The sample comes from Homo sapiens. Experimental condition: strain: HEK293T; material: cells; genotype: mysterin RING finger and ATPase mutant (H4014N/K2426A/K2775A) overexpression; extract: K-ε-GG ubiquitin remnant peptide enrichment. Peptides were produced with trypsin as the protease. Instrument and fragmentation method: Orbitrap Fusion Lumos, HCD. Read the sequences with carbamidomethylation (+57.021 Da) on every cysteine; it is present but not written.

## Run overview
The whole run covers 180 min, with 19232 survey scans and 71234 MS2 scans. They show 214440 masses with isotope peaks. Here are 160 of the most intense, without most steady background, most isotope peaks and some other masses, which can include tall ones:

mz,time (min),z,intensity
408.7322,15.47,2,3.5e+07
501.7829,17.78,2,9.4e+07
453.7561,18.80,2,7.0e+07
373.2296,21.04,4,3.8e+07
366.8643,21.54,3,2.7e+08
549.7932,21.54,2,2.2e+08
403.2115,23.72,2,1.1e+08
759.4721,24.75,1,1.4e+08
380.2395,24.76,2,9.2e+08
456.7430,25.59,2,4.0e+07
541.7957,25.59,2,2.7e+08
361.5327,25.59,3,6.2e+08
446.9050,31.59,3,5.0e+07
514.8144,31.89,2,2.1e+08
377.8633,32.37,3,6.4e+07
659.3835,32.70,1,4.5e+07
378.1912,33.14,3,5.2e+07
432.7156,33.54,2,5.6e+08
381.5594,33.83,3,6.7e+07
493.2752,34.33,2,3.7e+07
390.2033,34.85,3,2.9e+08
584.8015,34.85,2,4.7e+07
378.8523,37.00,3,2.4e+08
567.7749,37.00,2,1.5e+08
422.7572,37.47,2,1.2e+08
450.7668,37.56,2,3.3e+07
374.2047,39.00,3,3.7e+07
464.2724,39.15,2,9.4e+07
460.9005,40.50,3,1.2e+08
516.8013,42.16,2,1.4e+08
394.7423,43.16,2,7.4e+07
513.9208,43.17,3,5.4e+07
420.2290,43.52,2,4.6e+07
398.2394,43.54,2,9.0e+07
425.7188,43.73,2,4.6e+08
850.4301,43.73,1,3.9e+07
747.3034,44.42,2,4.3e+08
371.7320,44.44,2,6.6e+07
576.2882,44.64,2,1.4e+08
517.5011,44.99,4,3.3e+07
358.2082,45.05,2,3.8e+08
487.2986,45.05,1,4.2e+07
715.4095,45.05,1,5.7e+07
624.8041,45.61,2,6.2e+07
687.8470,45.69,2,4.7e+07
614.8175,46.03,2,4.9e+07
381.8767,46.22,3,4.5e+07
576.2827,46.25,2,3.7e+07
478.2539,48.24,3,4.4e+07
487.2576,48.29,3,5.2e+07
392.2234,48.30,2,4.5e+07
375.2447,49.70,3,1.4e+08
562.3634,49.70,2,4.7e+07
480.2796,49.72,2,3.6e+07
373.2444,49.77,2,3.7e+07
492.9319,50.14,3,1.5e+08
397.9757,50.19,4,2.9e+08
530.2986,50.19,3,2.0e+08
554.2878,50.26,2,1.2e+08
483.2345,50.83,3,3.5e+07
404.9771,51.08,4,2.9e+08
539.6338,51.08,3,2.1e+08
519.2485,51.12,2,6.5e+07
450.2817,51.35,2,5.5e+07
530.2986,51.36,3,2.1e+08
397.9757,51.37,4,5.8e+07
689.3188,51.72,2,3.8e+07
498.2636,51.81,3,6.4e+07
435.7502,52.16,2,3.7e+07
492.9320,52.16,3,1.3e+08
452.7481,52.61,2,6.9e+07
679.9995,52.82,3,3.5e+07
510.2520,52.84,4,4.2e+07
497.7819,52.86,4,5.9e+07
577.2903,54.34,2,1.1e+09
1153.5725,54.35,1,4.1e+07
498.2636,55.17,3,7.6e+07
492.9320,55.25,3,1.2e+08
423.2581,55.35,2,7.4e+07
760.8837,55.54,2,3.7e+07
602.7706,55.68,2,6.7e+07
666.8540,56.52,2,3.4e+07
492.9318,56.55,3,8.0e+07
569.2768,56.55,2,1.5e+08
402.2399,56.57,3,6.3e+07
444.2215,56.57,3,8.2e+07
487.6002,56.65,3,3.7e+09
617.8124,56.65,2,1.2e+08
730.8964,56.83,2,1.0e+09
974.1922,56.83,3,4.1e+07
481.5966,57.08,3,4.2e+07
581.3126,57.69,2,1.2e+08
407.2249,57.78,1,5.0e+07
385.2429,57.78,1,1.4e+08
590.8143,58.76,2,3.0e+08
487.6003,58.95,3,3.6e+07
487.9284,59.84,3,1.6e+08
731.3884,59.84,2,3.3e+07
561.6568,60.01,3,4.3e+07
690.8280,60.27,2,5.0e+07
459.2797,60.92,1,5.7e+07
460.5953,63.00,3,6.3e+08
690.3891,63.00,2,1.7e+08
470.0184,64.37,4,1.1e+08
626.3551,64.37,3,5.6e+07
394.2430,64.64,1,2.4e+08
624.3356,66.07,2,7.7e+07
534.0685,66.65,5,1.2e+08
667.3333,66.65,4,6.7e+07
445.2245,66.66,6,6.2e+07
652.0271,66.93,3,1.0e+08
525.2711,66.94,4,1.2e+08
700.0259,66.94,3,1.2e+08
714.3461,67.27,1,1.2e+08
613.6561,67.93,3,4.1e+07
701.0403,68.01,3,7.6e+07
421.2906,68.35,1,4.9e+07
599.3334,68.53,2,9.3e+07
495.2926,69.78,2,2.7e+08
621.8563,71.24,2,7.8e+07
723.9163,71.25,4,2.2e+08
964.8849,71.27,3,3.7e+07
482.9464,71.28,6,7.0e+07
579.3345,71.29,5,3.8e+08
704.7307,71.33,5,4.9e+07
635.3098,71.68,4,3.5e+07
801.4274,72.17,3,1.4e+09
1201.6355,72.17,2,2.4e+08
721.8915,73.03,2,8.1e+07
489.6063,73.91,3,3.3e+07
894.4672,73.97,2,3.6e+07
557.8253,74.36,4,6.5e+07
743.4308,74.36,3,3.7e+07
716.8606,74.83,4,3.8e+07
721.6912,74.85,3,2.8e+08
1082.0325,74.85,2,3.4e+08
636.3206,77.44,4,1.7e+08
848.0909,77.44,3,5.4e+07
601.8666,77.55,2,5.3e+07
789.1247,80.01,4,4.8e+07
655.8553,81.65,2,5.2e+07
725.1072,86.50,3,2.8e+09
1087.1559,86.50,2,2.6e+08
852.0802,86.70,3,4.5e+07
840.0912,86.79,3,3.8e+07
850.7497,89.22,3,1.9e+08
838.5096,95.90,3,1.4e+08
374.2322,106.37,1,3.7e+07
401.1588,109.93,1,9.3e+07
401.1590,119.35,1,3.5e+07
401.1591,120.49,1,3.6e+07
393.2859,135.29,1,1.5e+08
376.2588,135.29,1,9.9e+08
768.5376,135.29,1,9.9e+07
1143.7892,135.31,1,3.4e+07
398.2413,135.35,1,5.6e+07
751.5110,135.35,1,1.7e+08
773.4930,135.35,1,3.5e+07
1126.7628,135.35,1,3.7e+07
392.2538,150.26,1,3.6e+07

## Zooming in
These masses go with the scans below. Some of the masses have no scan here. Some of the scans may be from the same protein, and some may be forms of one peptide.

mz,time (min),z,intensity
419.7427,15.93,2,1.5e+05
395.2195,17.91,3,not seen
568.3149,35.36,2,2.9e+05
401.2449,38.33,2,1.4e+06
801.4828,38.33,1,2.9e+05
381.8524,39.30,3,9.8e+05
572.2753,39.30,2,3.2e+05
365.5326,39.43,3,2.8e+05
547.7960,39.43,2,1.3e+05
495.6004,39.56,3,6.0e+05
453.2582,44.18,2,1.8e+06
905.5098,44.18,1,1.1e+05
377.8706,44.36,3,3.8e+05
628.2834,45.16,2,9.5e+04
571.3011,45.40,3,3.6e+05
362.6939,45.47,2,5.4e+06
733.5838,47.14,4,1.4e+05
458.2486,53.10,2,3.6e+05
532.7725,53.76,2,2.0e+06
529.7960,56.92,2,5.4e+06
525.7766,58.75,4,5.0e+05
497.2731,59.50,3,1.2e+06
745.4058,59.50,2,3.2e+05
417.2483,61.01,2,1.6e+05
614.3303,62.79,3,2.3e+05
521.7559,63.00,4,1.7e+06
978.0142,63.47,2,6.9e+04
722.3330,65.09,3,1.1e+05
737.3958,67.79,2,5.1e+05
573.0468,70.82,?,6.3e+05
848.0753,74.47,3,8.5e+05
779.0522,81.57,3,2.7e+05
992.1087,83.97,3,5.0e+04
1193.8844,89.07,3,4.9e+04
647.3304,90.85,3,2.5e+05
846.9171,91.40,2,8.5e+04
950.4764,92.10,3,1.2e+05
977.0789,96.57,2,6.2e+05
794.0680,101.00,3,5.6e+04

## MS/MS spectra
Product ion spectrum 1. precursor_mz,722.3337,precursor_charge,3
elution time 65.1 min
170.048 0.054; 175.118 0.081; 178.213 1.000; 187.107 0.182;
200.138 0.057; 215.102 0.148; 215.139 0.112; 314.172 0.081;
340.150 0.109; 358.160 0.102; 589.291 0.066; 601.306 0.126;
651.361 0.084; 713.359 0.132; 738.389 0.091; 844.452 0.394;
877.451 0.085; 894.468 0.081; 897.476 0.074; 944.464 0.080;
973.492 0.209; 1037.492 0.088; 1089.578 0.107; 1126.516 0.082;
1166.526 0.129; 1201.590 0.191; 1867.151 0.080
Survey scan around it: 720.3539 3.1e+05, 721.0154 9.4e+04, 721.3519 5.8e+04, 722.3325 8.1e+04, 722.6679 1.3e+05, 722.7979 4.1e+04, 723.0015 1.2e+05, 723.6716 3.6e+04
Matched peaks: {"175.12": "y1+ +R", "877.45": "y6+", "1037.49": "y7+ +C", "1166.53": "y8+ +E", "215.10": "b2+ +DV", "314.17": "b3+ +V", "187.11": "a2+"}
Sequences that fit:
- DVVIQDDDVECTMVEK[GG]R | fairly confident

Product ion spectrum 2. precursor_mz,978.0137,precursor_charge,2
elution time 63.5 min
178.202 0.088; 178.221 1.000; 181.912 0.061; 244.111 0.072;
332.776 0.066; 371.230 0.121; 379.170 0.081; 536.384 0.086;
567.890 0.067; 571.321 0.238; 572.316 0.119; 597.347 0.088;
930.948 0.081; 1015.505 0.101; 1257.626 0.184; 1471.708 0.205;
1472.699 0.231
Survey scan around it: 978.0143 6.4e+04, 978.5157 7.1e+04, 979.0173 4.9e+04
Matched peaks: {"571.32": "y5+", "1015.51": "y8+ +SK[GG]D", "1257.63": "y10+ +NQ", "1471.71": "y12+ +DV", "371.23": "b4+", "1472.70": "y12+ isotope"}
Sequences that fit:
- IGSLIDVNQSK[GG]DPEGLR | fairly confident

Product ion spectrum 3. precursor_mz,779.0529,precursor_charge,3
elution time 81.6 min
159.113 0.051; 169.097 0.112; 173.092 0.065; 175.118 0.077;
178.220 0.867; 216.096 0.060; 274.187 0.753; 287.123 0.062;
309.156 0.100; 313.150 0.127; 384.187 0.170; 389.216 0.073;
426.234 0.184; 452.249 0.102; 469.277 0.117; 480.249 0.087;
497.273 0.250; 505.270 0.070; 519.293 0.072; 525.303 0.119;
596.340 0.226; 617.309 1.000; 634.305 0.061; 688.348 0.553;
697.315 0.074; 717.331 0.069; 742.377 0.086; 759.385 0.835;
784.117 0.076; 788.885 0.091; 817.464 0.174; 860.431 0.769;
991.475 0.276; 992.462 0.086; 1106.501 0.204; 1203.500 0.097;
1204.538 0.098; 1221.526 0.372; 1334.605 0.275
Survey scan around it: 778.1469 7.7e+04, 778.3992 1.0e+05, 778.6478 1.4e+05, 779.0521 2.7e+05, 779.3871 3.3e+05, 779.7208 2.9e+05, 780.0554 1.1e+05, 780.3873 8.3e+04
Matched peaks: {"175.12": "y1+ +R", "274.19": "y2+ +V", "389.22": "y3+ +D", "617.31": "y5+ +PM", "309.16": "y5++", "688.35": "y6+ +A", "759.39": "y7+ +A", "860.43": "y8+ +T", "991.48": "y9+ +M", "1106.50": "y10+ +D", "1221.53": "y11+ +D", "1334.61": "y12+ +I", "169.10": "b2+ +AP", "384.19": "b4+ +TN", "497.27": "b5+ +I", "596.34": "b6+ +V", "788.89": "b13++", "1203.50": "y11-H2O+", "480.25": "b5-NH3+", "742.38": "b7-NH3+", "469.28": "a5+", "173.09": "internal TA", "216.10": "internal TN", "313.15": "internal PTN", "426.23": "internal PTNI", "519.29": "internal YK[GG]I", "525.30": "internal PTNIV"}
Sequences that fit:
- APTNIVYK[GG]IDDMTAAPMDVR | confident

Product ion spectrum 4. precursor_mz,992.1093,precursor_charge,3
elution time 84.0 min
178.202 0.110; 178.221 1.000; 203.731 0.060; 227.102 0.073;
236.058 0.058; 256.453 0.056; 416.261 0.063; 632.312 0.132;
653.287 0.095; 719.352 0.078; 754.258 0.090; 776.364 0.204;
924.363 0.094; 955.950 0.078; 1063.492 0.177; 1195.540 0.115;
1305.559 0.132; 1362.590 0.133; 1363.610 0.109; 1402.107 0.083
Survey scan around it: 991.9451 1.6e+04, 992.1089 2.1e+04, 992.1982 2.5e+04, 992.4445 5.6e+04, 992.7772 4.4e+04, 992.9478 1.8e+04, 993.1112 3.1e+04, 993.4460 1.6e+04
Matched peaks: {"632.31": "y6+", "719.35": "y7+ +S", "776.36": "y8+ +G", "1063.49": "y11+ +GMV"}
Sequences that fit:
- FSHDADPEVSYNSIFAMGMVGSGTNNAR | tentative

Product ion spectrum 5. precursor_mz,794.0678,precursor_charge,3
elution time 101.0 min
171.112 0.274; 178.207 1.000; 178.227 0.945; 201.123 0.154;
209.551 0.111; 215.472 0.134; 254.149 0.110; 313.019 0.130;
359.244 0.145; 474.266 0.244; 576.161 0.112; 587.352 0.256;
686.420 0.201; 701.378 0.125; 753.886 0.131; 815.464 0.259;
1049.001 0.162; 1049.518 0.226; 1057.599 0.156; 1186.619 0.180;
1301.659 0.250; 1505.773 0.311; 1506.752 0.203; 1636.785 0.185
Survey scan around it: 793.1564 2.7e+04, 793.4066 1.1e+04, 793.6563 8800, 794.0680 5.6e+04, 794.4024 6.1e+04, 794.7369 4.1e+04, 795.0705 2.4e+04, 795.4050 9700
Matched peaks: {"359.24": "y3+ +ALR", "474.27": "y4+ +D", "587.35": "y5+ +I", "686.42": "y6+ +V", "815.46": "y7+ +E", "1057.60": "y8+ +K[GG]", "1301.66": "y10+ +DE", "1505.77": "y12+ +GF", "1636.79": "y13+ +M", "1049.00": "y17++", "171.11": "b2+ +AV", "201.12": "internal IS"}
Sequences that fit:
- AVISLMEMGFDEK[GG]EVIDALR | confident

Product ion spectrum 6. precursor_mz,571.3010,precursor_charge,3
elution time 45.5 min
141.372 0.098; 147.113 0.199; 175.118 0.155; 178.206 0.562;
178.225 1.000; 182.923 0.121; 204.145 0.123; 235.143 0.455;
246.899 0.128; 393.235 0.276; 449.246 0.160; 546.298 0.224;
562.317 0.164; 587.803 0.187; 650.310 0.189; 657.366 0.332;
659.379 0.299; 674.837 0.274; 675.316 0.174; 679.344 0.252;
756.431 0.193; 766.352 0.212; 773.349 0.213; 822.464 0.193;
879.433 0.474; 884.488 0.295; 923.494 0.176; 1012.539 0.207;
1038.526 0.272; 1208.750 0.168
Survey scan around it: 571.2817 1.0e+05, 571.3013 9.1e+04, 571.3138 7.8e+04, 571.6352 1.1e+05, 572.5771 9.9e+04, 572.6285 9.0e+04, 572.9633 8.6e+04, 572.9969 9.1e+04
Matched peaks: -
Sequences that fit: no confident match

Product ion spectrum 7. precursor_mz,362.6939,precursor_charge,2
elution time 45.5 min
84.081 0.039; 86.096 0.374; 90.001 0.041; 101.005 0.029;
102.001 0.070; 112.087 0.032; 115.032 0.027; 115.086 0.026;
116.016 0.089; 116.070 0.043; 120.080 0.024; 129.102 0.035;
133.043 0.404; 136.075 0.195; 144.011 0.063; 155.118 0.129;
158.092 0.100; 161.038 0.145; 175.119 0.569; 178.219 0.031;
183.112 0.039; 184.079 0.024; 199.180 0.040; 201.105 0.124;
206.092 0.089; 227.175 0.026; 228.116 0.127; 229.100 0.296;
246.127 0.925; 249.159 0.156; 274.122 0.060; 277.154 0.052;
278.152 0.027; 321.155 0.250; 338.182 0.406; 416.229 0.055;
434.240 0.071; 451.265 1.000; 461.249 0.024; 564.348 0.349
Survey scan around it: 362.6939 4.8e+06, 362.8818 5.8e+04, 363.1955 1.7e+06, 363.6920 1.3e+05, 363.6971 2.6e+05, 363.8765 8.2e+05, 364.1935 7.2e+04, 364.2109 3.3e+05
Matched peaks: -
Sequences that fit: not identified

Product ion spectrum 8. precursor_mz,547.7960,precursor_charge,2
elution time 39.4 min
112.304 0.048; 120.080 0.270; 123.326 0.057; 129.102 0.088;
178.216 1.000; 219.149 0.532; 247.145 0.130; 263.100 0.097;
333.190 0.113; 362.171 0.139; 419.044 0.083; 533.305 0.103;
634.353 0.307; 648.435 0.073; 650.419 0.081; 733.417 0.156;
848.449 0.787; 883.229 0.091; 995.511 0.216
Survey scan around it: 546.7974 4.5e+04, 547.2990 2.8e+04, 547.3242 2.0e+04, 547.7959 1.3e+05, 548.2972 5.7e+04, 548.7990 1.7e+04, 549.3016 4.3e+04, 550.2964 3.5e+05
Matched peaks: {"533.31": "y4+", "634.35": "y5+ +T", "733.42": "y6+ +V", "848.45": "y7+ +D", "995.51": "y8+ +F", "247.15": "b2+ +VF", "362.17": "b3+ +D", "129.10": "y1-H2O+", "219.15": "a2+", "120.08": "Imm-F"}
Sequences that fit:
- VFDVTK[GG]GSK | fairly confident

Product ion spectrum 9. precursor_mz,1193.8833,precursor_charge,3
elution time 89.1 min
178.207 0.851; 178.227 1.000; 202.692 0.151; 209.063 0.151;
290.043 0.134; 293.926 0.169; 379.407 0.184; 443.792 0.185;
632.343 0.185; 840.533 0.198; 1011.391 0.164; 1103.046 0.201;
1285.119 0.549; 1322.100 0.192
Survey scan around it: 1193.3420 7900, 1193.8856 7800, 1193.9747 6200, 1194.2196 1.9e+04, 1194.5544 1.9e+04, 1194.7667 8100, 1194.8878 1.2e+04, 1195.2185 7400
Matched peaks: {"632.34": "y6+", "1285.12": "y24++", "1011.39": "b9+"}
Sequences that fit:
- DGSCSVEYIPYEAGTYSLNVTYGGHQVPGSPFK | tentative

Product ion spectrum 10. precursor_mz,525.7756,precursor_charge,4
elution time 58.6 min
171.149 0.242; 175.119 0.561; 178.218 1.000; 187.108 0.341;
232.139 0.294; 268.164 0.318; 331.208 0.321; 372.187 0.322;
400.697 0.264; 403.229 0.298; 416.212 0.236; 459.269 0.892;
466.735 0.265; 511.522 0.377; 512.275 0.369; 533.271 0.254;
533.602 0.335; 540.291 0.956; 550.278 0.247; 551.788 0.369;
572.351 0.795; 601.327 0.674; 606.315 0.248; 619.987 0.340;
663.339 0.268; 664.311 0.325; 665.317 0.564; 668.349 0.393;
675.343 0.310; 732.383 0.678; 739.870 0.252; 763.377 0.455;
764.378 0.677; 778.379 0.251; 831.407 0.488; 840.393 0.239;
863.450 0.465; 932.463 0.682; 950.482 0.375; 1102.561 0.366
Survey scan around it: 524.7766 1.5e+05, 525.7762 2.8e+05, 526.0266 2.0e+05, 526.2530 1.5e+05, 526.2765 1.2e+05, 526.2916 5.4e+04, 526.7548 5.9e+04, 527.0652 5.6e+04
Matched peaks: {"175.12": "y1+ +R", "403.23": "y3+ +ID", "540.29": "y4+ +H", "668.35": "y5+ +Q", "831.41": "y6+ +Y", "416.21": "y6++", "932.46": "y7+ +T", "466.74": "y7++", "1102.56": "y9+ +GI", "551.79": "y9++", "601.33": "y10++ +V", "533.27": "y13+++ +CHV", "619.99": "y15+++ +FI", "663.34": "b4+", "400.70": "b5++ +H", "533.60": "y13+++ isotope"}
Sequences that fit:
- K[GG]FICHVVGITYQHIDR | confident
Likely interfering peptide: GDFCIQVGR, charge 2, m/z 526.25; its peaks: y2+ 232.14, y3+ 331.21, y4+ 459.27, y5+ 572.35, y6+ 732.38

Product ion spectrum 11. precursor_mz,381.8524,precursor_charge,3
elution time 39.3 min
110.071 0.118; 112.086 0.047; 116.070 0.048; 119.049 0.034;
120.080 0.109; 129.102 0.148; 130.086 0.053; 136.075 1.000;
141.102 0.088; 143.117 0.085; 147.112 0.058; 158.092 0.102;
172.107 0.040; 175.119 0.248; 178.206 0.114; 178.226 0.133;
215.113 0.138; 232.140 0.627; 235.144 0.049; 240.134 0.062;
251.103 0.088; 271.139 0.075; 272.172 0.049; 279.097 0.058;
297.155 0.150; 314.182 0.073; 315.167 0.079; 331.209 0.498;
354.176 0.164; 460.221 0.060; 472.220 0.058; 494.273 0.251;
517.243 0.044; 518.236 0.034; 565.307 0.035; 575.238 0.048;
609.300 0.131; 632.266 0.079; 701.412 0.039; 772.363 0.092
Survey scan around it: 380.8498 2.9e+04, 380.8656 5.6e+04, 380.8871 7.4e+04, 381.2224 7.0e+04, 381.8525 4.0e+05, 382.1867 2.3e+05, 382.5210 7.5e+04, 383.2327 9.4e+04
Matched peaks: {"175.12": "y1+ +R", "232.14": "y2+ +G", "331.21": "y3+ +V", "494.27": "y4+ +Y", "609.30": "y5+ +D", "772.36": "y6+ +Y", "158.09": "y1-NH3+", "215.11": "y2-NH3+", "314.18": "y3-NH3+", "354.18": "b2-H2O+", "517.24": "b3-H2O+", "632.27": "b4-H2O+", "251.10": "internal YD-CO", "279.10": "internal YD", "112.09": "Imm-R-NH3", "136.08": "Imm-Y"}
Sequences that fit:
- EK[GG]YDYVGR | confident

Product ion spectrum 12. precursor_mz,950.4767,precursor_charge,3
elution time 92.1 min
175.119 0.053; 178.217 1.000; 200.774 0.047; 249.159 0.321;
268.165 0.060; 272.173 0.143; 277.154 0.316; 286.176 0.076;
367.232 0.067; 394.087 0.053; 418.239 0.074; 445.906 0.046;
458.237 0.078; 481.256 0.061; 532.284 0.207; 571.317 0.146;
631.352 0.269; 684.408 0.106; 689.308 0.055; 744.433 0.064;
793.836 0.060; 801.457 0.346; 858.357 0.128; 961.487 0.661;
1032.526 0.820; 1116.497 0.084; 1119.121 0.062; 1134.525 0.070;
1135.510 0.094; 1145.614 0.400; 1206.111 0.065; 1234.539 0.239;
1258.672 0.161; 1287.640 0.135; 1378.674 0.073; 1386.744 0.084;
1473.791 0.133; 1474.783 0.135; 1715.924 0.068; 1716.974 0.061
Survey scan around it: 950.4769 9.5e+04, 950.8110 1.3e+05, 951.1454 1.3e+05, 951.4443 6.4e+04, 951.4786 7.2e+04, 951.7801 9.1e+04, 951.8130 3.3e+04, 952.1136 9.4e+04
Matched peaks: {"175.12": "y1+ +R", "418.24": "y4+ +SGV", "532.28": "y5+ +N", "631.35": "y6+ +V", "744.43": "y7+ +I", "801.46": "y8+ +G", "961.49": "y9+ +C", "481.26": "y9++", "1032.53": "y10+ +A", "1145.61": "y11+ +L", "1258.67": "y12+ +L", "1386.74": "y14+ +GA", "1473.79": "y15+ +S", "1715.92": "y16+ +K[GG]", "277.15": "b2+ +YL", "858.36": "b7+", "1116.50": "b9-H2O+", "249.16": "a2+", "458.24": "internal K[GG]SGA", "1474.78": "y15+ isotope"}
Sequences that fit:
- YLYSSEDYIK[GG]SGALLACGIVNSGVR | confident

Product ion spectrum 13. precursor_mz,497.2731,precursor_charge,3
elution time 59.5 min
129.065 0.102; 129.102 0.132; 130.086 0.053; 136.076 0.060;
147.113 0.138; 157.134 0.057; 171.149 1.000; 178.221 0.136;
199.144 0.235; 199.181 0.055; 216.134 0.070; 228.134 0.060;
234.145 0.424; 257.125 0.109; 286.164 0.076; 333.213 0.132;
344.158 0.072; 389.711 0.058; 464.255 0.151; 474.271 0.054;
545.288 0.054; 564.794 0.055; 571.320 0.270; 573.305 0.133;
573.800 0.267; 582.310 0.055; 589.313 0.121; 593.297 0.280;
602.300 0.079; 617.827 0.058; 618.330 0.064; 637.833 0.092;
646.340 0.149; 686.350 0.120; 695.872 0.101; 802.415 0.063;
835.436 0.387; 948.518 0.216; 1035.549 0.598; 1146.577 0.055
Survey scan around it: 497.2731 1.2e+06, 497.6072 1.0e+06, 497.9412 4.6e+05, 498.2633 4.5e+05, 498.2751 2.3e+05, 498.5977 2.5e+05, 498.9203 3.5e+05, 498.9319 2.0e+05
Matched peaks: {"147.11": "y1+ +K", "234.15": "y2+ +S", "333.21": "y3+ +V", "464.26": "y4+ +M", "593.30": "y5+ +E", "835.44": "y6+ +K[GG]", "948.52": "y7+ +L", "1035.55": "y8+ +S", "582.31": "y9++ +Q", "617.83": "y10++ +A", "646.34": "y11++ +G", "695.87": "y12++ +V", "199.14": "b2+ +VV", "129.10": "y1-H2O+", "130.09": "y1-NH3+", "216.13": "y2-H2O+", "1146.58": "y9-NH3+", "573.31": "y9-H2O++", "573.80": "y9-NH3++", "171.15": "a2+", "129.07": "internal GA", "228.13": "internal VGA", "257.13": "internal GAQ", "344.16": "internal GAQS", "571.32": "internal QSLK[GG]", "602.30": "internal K[GG]EMV", "618.33": "y10++ isotope"}
Sequences that fit:
- VVGAQSLK[GG]EMVSK | confident

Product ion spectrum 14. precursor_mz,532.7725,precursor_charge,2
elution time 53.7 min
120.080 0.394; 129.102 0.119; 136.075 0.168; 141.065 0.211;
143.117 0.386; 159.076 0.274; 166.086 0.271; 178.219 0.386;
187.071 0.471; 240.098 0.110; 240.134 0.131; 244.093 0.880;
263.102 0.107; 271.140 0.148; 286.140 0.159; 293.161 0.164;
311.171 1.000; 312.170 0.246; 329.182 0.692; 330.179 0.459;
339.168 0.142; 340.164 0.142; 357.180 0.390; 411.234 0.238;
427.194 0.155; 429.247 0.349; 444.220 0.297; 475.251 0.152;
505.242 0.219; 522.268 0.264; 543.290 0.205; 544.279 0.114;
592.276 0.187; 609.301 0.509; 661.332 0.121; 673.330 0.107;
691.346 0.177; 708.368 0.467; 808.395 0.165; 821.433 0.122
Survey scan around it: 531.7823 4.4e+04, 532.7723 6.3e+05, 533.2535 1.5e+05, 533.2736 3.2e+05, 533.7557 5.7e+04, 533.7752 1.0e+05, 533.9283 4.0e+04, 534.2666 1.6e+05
Matched peaks: {"166.09": "y1+ +F", "522.27": "y3+ +K[GG]N", "609.30": "y4+ +S", "708.37": "y5+ +V", "411.23": "y6++ +I", "187.07": "b2+ +AD", "244.09": "b3+ +G", "357.18": "b4+ +I", "263.10": "y2-NH3+", "505.24": "y3-NH3+", "592.28": "y4-NH3+", "691.35": "y5-NH3+", "339.17": "b4-H2O+", "159.08": "a2+", "329.18": "a4+", "286.14": "internal DGI", "330.18": "internal SK[GG]", "429.25": "internal VSK[GG]", "444.22": "internal SK[GG]N", "543.29": "internal VSK[GG]N", "120.08": "Imm-F"}
Sequences that fit:
- ADGIVSK[GG]NF | confident

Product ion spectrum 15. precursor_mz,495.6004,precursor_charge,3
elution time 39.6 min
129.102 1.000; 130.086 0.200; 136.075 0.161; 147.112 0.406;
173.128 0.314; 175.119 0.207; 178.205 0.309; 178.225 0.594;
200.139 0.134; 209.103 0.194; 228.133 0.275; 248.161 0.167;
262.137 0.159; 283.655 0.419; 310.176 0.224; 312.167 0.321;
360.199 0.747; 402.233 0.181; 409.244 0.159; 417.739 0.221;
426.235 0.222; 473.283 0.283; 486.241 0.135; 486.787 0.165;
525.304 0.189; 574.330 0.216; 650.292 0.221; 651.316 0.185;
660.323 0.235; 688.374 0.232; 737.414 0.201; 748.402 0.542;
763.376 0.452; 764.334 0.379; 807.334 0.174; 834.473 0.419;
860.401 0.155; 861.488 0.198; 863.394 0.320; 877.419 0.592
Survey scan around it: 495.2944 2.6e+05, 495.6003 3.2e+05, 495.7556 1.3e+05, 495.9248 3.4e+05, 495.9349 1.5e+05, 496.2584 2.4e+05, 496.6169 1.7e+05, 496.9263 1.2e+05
Matched peaks: {"147.11": "y1+ +K", "310.18": "y2+ +Y", "409.24": "y3+ +V", "737.41": "y6+ +TNI", "834.47": "y7+ +P", "417.74": "y7++", "574.33": "y9++ +K[GG]A", "426.24": "y10+++ +E", "209.10": "b2+ +HA", "651.32": "b5+ +EK[GG]A", "129.10": "y1-H2O+", "130.09": "y1-NH3+", "525.30": "internal PTNIV", "136.08": "Imm-Y"}
Sequences that fit:
- HAEK[GG]APTNIVYK | confident

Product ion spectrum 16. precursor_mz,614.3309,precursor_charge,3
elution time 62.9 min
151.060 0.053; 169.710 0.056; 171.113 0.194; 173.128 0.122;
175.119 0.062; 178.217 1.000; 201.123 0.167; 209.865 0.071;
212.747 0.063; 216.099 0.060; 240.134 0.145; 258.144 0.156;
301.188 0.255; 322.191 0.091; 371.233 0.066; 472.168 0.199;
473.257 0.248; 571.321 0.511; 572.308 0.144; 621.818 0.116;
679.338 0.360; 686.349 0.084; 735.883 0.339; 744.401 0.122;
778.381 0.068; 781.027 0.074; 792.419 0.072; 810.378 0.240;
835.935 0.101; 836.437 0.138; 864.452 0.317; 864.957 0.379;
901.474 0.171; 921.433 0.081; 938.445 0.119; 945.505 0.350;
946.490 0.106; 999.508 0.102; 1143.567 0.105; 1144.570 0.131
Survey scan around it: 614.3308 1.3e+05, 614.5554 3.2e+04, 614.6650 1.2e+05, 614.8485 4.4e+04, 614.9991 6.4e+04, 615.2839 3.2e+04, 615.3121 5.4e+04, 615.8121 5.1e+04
Against scan 2, this peptide measures about 114.04 Da lighter. Recurring here: scan 2's b4+ and y5+. Moved by the same mass: scan 2's y8+ to 901.47, y10+ to 1143.57.
Matched peaks: {"175.12": "y1+ +R", "571.32": "y5+", "686.35": "y6+ +D", "901.47": "y8+ +SK", "1143.57": "y10+ +NQ", "621.82": "y11++ +V", "679.34": "y12++ +D", "735.88": "y13++ +I", "792.42": "y14++ +L", "835.94": "y15++ +S", "864.45": "y16++ +G", "171.11": "b2+ +IG", "258.14": "b3+ +S", "371.23": "b4+ +L", "240.13": "b3-H2O+", "836.44": "y15++ isotope", "864.96": "y16++ isotope", "1144.57": "y10+ isotope"}
Sequences that fit:
- IGSLIDVNQSKDPEGLR | confident

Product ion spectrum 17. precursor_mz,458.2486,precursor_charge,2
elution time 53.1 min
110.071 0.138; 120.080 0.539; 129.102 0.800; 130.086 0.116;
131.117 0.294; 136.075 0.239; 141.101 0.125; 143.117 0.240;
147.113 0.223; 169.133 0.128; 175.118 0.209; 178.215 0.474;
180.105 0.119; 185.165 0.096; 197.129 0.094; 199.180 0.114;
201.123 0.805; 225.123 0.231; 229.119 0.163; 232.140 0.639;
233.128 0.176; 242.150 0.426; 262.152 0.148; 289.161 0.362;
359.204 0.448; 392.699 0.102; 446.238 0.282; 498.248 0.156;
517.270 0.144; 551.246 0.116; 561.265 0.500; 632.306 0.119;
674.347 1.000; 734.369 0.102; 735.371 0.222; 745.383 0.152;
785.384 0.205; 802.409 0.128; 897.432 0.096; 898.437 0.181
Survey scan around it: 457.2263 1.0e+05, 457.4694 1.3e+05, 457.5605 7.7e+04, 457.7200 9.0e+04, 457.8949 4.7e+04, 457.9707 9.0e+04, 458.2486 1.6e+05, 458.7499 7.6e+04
Matched peaks: {"175.12": "y1+ +R", "232.14": "y2+ +G", "446.24": "y4+ +VD", "561.27": "y5+ +D", "674.35": "y6+ +I", "802.41": "y7+ +Q", "242.15": "b2+ +LQ", "785.38": "y7-NH3+", "392.70": "y7-H2O++", "225.12": "b2-NH3+"}
Sequences that fit:
- LQIDVDGR | confident

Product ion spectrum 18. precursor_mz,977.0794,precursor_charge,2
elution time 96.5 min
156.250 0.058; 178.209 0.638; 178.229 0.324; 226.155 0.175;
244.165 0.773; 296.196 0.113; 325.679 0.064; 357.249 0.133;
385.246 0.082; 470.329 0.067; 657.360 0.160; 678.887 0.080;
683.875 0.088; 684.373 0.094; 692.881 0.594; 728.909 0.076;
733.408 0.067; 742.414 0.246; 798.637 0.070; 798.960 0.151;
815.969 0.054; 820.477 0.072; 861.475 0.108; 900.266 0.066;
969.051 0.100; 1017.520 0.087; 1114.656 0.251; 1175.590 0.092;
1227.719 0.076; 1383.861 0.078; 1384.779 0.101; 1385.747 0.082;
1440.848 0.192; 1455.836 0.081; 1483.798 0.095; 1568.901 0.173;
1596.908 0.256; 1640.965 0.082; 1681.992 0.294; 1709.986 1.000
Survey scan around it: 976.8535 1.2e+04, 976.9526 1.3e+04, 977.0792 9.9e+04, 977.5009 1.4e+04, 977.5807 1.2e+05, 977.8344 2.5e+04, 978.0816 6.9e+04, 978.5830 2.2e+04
Matched peaks: -
Sequences that fit: unassigned

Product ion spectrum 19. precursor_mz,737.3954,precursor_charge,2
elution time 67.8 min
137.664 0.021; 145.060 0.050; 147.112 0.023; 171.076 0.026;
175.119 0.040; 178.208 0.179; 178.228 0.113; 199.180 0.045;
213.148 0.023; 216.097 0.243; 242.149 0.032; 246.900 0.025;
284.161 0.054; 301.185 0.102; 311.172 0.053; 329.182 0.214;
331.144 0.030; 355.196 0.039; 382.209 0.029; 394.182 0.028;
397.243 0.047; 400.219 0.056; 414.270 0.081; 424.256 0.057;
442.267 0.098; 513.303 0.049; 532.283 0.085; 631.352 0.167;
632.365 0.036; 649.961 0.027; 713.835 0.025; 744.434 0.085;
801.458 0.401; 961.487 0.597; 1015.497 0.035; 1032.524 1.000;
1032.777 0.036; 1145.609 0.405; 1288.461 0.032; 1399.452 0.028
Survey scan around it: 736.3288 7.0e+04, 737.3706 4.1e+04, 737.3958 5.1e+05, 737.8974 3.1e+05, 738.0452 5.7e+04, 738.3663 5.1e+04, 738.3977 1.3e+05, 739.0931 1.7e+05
Against scan 12, this peptide measures about 1375.63 Da lighter. The peaks in common include scan 12's y1+, y5+, y6+, y7+, y8+, y9+, y10+ and y11+.
Matched peaks: {"175.12": "y1+ +R", "532.28": "y5+", "631.35": "y6+ +V", "744.43": "y7+ +I", "801.46": "y8+ +G", "961.49": "y9+ +C", "1032.52": "y10+ +A", "1145.61": "y11+ +L", "145.06": "b2+ +SG", "216.10": "b3+ +A", "329.18": "b4+ +L", "442.27": "b5+ +L", "513.30": "b6+ +A", "1015.50": "y10-NH3+", "311.17": "b4-H2O+", "424.26": "b5-H2O+", "301.19": "a4+", "414.27": "a5+", "242.15": "internal GAL", "331.14": "internal CGI"}
Sequences that fit:
- SGALLACGIVNSGVR | confident

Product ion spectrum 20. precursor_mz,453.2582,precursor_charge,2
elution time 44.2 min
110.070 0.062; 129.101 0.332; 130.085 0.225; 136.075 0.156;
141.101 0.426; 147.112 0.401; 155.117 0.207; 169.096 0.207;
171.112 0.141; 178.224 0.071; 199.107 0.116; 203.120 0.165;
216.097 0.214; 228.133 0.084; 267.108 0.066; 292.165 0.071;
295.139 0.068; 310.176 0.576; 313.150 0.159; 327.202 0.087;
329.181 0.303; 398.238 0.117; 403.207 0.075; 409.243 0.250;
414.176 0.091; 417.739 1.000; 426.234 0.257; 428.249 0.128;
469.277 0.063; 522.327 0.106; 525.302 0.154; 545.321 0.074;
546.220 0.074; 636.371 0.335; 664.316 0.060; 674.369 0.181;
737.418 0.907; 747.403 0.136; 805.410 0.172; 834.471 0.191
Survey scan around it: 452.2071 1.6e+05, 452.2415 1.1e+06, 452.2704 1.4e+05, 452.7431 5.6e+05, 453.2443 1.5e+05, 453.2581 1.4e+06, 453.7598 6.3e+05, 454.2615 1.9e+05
Against scan 15, this peptide measures about 579.28 Da lighter. Recurring here: scan 15's y1+, y2+, y3+, y6+, y7+ and y7++.
Matched peaks: {"147.11": "y1+ +K", "310.18": "y2+ +Y", "409.24": "y3+ +V", "522.33": "y4+ +I", "636.37": "y5+ +N", "737.42": "y6+ +T", "834.47": "y7+ +P", "417.74": "y7++", "169.10": "b2+ +AP", "129.10": "y1-H2O+", "130.09": "y1-NH3+", "292.17": "y2-H2O+", "141.10": "a2+", "171.11": "internal PT-CO", "199.11": "internal PT", "216.10": "internal TN", "228.13": "internal NI", "295.14": "internal PTN-H2O", "313.15": "internal PTN", "327.20": "internal NIV", "329.18": "internal TNI", "426.23": "internal PTNI", "428.25": "internal TNIV", "525.30": "internal PTNIV", "136.08": "Imm-Y"}
Sequences that fit:
- APTNIVYK | confident

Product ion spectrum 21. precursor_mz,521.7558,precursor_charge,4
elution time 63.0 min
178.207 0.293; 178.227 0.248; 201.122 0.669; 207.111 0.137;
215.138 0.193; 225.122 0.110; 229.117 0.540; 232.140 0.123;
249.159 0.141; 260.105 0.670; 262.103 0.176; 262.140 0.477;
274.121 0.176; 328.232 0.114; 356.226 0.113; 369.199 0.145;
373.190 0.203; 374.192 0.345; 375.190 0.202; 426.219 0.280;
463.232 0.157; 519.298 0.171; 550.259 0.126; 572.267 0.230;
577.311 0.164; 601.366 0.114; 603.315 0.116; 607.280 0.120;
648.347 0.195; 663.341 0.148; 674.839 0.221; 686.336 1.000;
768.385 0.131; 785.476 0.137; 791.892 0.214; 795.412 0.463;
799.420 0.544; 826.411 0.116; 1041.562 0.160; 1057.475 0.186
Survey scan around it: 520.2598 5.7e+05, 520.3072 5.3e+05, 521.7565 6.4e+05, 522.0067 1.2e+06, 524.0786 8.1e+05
Matched peaks: {"232.14": "y2+ +GR", "369.20": "y3+ +H", "426.22": "y4+ +G", "262.14": "y5++ +P", "686.34": "y6+ +Y", "799.42": "y7+ +I", "1041.56": "y8+ +K[GG]", "674.84": "y11++ +SGY", "791.89": "y13++ +SF", "229.12": "b2+ +VE", "201.12": "a2+", "274.12": "internal LC", "328.23": "internal K[GG]I-CO", "356.23": "internal K[GG]I", "463.23": "internal GYK[GG]", "550.26": "internal SGYK[GG]"}
Sequences that fit:
- VELCSFSGYK[GG]IYPGHGR | confident

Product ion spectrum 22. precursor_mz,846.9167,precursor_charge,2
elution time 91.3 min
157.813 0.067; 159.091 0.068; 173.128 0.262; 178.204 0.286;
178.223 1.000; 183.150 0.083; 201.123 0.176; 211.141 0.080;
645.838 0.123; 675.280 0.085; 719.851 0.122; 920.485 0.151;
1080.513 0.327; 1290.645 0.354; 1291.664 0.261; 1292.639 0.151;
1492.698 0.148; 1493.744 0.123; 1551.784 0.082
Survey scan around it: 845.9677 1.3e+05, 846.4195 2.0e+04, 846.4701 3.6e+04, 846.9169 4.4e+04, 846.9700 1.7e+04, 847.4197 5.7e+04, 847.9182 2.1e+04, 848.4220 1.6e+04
Matched peaks: -
Sequences that fit: unidentified

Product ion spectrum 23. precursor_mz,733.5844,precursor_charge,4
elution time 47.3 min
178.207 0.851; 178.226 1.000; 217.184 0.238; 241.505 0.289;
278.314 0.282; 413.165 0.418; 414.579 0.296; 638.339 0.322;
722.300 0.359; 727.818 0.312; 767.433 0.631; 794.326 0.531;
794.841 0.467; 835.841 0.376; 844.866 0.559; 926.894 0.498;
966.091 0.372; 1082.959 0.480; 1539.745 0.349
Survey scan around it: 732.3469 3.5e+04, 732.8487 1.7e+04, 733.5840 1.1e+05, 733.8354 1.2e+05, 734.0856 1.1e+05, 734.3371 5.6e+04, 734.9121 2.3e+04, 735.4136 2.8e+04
Matched peaks: {"794.33": "y12++", "844.87": "y13++ +T", "1082.96": "y17++", "722.30": "y17+++", "767.43": "b7+", "727.82": "y11-H2O++", "835.84": "y13-H2O++"}
Sequences that fit:
- LLKPGEEPSEYTDEEDTK[GG]DHNKQD | doubtful
- LLKPGEEPSEYTDEEDTKDHNK[GG]QD | doubtful
The fragments leave the site open.

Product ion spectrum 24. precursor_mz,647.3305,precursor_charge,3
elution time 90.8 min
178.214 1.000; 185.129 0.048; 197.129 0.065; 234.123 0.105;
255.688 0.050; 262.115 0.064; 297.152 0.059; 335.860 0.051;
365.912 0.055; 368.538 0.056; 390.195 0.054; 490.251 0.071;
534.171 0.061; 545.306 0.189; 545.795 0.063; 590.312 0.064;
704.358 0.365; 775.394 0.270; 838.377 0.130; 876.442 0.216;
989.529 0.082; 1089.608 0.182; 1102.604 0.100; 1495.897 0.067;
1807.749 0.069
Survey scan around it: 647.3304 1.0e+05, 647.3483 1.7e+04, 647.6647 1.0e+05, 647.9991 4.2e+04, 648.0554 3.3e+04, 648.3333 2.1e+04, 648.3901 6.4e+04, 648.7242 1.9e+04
Matched peaks: -
Sequences that fit: unidentified

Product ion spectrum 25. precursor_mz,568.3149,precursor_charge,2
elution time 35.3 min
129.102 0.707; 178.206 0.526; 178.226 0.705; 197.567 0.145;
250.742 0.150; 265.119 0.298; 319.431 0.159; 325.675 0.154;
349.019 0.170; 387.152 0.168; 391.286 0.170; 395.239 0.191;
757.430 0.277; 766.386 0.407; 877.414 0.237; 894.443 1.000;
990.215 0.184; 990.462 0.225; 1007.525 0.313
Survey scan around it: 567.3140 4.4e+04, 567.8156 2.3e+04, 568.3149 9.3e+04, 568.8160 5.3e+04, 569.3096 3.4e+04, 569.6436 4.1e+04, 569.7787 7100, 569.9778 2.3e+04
Matched peaks: {"766.39": "y6+", "894.44": "y7+ +Q", "1007.53": "y8+ +I", "877.41": "y7-NH3+"}
Sequences that fit:
- KIQQNTFTR | fairly confident

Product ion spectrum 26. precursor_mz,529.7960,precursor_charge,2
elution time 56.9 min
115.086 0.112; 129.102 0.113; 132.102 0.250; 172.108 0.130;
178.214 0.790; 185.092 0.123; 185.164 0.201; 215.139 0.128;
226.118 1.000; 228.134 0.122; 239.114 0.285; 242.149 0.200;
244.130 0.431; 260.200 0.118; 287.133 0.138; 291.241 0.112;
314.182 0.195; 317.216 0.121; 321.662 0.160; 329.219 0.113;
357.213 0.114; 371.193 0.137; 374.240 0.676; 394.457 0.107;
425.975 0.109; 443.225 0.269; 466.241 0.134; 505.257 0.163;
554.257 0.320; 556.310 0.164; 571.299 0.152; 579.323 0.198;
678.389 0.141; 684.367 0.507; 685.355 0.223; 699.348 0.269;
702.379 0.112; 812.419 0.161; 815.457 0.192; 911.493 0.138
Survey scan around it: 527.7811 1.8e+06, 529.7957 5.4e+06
Matched peaks: {"132.10": "y1+ +L", "374.24": "y2+ +K[GG]", "702.38": "y5+ +QEA", "815.46": "y6+ +L", "244.13": "b3+ +GSV", "357.21": "b4+ +L", "685.36": "b7+ +QEA", "556.31": "y4-H2O+", "684.37": "y5-H2O+", "226.12": "b3-H2O+", "329.22": "a4+", "242.15": "internal LQ", "314.18": "internal AK[GG]", "371.19": "internal LQE", "443.23": "internal EAK[GG]"}
Sequences that fit:
- GSVLQEAK[GG]L | confident

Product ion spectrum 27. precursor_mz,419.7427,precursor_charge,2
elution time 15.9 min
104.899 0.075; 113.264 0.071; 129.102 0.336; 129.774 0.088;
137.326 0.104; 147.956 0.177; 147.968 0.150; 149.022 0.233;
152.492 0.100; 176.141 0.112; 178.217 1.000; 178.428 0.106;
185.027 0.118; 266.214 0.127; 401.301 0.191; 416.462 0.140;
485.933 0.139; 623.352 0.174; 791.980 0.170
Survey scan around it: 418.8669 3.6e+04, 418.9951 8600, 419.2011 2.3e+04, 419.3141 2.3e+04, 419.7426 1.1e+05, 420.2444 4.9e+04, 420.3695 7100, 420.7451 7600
Matched peaks: {"623.35": "y5+", "129.10": "y1-H2O+"}
Sequences that fit:
- KSPHLEK | tentative

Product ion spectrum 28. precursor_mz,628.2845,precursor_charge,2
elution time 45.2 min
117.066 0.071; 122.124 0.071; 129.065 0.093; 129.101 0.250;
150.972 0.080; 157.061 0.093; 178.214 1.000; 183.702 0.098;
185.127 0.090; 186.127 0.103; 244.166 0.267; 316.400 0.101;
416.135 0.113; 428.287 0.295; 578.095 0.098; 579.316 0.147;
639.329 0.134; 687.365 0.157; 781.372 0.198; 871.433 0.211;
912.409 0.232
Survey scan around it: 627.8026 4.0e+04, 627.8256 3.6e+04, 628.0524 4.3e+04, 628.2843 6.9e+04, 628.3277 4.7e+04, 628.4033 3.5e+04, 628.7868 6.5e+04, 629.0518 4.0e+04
Matched peaks: {"244.17": "y2+ +PK", "781.37": "y7+", "912.41": "y8+ +M", "129.07": "b2+ +GA", "129.10": "y1-H2O+"}
Sequences that fit:
- GAGSAMSTDAYPK | fairly confident

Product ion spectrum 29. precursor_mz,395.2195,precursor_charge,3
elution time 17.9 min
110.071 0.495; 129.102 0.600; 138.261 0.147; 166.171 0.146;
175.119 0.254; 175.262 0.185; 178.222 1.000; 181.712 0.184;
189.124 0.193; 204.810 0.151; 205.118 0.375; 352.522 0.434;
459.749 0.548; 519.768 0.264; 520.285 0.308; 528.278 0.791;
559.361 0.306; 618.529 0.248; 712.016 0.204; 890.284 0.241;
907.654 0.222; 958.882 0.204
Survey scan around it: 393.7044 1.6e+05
Matched peaks: {"175.12": "y1+ +R", "520.29": "y4+ +PTF", "459.75": "y7++ +NQR", "528.28": "y8++ +H", "352.52": "y8+++", "519.77": "y8-NH3++", "110.07": "Imm-H"}
Sequences that fit:
- KHNQRPTFR | fairly confident

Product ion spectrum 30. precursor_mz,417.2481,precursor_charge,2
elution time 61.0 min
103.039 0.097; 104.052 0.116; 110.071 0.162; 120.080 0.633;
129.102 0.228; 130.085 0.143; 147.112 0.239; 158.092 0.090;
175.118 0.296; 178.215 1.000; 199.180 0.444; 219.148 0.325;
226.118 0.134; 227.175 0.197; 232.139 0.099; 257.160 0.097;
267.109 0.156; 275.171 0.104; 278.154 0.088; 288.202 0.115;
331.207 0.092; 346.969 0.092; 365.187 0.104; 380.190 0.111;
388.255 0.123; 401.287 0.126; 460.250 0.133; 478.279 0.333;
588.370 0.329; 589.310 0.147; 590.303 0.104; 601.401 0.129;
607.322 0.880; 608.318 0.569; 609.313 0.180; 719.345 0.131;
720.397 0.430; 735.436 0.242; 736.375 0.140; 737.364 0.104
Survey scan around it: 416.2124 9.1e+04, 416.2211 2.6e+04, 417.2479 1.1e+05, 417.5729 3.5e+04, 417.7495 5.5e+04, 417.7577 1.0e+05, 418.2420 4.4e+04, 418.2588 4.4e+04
Matched peaks: {"175.12": "y1+ +R", "232.14": "y2+ +G", "331.21": "y3+ +V", "478.28": "y4+ +F", "607.32": "y5+ +E", "720.40": "y6+ +L", "227.18": "b2+ +IL", "158.09": "y1-NH3+", "589.31": "y5-H2O+", "590.30": "y5-NH3+", "199.18": "a2+", "120.08": "Imm-F"}
Sequences that fit:
- ILEFVGR | confident

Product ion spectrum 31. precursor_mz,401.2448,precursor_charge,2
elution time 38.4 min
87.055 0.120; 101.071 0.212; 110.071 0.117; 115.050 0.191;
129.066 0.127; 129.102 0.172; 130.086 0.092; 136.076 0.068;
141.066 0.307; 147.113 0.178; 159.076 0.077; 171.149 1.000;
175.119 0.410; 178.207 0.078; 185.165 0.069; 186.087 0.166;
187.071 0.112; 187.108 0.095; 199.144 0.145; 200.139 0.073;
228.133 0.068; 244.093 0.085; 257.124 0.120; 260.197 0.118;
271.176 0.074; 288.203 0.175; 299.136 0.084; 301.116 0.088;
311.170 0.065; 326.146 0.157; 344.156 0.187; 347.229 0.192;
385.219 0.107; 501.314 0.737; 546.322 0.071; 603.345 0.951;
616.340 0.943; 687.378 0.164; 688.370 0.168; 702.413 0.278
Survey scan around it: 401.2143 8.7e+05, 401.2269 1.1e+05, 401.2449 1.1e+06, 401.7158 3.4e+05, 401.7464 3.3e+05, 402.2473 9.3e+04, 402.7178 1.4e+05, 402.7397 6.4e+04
Compared with scan 13, the neutral mass is about 688.32 Da lighter. Shared peaks include scan 13's b2+ and y1+. Moved by the same mass: that scan's y7+ to 260.20 (y2+ here), y8+ to 347.23 (y3+ here).
Matched peaks: {"147.11": "y1+ +K", "260.20": "y2+ +L", "347.23": "y3+ +S", "546.32": "y5+ +AQ", "603.35": "y6+ +G", "702.41": "y7+ +V", "199.14": "b2+ +VV", "129.10": "y1-H2O+", "130.09": "y1-NH3+", "171.15": "a2+", "228.13": "internal VGA", "257.12": "internal GAQ", "344.16": "internal GAQS", "101.07": "Imm-Q"}
Sequences that fit:
- VVGAQSLK | confident

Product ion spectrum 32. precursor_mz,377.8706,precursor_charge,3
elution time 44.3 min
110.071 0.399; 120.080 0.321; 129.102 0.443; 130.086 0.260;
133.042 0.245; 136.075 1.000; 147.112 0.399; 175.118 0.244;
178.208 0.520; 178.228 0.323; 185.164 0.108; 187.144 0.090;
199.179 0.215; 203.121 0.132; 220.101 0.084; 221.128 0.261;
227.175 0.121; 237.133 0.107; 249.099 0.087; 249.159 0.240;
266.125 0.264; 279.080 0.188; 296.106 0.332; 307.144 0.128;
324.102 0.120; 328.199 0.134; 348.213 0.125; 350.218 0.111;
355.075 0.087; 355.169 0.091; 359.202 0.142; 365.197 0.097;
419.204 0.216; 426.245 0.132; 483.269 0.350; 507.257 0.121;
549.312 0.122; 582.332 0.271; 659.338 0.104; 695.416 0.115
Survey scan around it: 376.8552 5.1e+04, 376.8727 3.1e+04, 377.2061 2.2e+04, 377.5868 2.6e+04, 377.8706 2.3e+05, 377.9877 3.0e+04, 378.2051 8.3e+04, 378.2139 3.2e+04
Matched peaks: {"147.11": "y1+ +K", "483.27": "y4+ +HQA", "582.33": "y5+ +V", "695.42": "y6+ +L", "348.21": "y6++", "324.10": "b2+ +CY", "129.10": "y1-H2O+", "130.09": "y1-NH3+", "328.20": "y3-H2O+", "133.04": "a1+", "296.11": "a2+", "199.18": "internal LL-CO", "227.18": "internal LL", "237.13": "internal VH", "266.13": "internal HQ", "350.22": "internal LVH", "110.07": "Imm-H", "136.08": "Imm-Y"}
Sequences that fit:
- CYLLVHQAK | fairly confident

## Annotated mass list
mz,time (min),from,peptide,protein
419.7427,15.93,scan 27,KSPHLEK (uncertain),"NSUN2, if the peptide is right"
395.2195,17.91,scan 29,KHNQRPTFR,FLNA
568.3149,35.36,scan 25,KIQQNTFTR,FLNA (or a close relative)
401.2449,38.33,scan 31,VVGAQSLK,PGD
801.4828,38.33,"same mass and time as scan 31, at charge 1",VVGAQSLK,PGD
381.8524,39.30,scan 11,EK[GG]YDYVGR,PGRMC2
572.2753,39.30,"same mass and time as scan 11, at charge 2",EK[GG]YDYVGR,PGRMC2
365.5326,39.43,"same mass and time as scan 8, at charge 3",VFDVTK[GG]GSK,PGRMC2
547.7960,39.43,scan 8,VFDVTK[GG]GSK,PGRMC2
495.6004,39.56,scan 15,HAEK[GG]APTNIVYK,RPA2
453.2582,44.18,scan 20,APTNIVYK,RPA2
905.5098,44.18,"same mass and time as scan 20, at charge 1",APTNIVYK,RPA2
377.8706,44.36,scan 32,CYLLVHQAK,NSUN2
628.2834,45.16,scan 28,GAGSAMSTDAYPK,SNAP29
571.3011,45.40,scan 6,not assigned,-
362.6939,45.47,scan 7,not assigned,-
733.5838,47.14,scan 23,LLKPGEEPSEYTDEEDTK[GG]DHNKQD (only a guess),"PGRMC2, if the peptide is right"
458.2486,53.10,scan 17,LQIDVDGR,NSUN2
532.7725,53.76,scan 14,ADGIVSK[GG]NF,RPS21
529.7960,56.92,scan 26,GSVLQEAK[GG]L,SCARB1 (or a close relative)
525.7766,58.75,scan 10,K[GG]FICHVVGITYQHIDR,EIF3K
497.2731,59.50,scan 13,VVGAQSLK[GG]EMVSK,PGD
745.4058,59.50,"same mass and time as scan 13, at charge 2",VVGAQSLK[GG]EMVSK,PGD
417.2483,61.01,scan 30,ILEFVGR,SULT1A1 (or a close relative)
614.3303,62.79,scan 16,IGSLIDVNQSKDPEGLR,MAGOHB (or a close relative)
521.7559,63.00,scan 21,VELCSFSGYK[GG]IYPGHGR,RPL24
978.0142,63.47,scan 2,IGSLIDVNQSK[GG]DPEGLR,MAGOHB (or a close relative)
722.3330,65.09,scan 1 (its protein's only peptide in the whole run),DVVIQDDDVECTMVEK[GG]R,PRKCA (or a close relative) (rests on one peptide)
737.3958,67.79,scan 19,SGALLACGIVNSGVR,PSMD2
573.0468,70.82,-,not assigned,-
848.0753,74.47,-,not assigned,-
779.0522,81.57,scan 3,APTNIVYK[GG]IDDMTAAPMDVR,RPA2
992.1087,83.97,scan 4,FSHDADPEVSYNSIFAMGMVGSGTNNAR (uncertain),"PSMD2, if the peptide is right"
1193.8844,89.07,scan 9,DGSCSVEYIPYEAGTYSLNVTYGGHQVPGSPFK (uncertain),"FLNA, if the peptide is right"
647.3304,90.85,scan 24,not assigned,-
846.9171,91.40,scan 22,not assigned,-
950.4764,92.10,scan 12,YLYSSEDYIK[GG]SGALLACGIVNSGVR,PSMD2
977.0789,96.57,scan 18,not assigned,-
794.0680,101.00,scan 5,AVISLMEMGFDEK[GG]EVIDALR,UBAC1

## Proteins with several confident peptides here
- Scans 3, 15 and 20: 3 peptides of Replication protein A 32 kDa subunit (RPA2, P15927). These scans cover residues 82-105 of its 270 residues.
- Scans 8 and 11: 2 peptides of Membrane-associated progesterone receptor component 2 (PGRMC2, O15173). These scans cover residues 127-135 and 192-199 of its 223 residues. Scan 23 may belong here too.
- Scans 12 and 19: 2 peptides of 26S proteasome non-ATPase regulatory subunit 2 (PSMD2, Q13200). These scans cover residues 432-456 of its 908 residues. Scan 4 may belong here too.
- Scans 13 and 31: 2 peptides of 6-phosphogluconate dehydrogenase, decarboxylating (PGD, P52209). These scans cover residues 52-64 of its 483 residues.
- Scans 17 and 32: 2 peptides of RNA cytosine C(5)-methyltransferase NSUN2 (NSUN2, Q08J23). These scans cover residues 221-229 and 249-256 of its 767 residues. Scan 27 may belong here too.
- Scans 25 and 29: 2 peptides of Filamin-A (FLNA, P21333). These scans cover residues 43-51 and 92-100 of its 2647 residues. 1 of the peptides could also come from a close relative. Scan 9 may belong here too.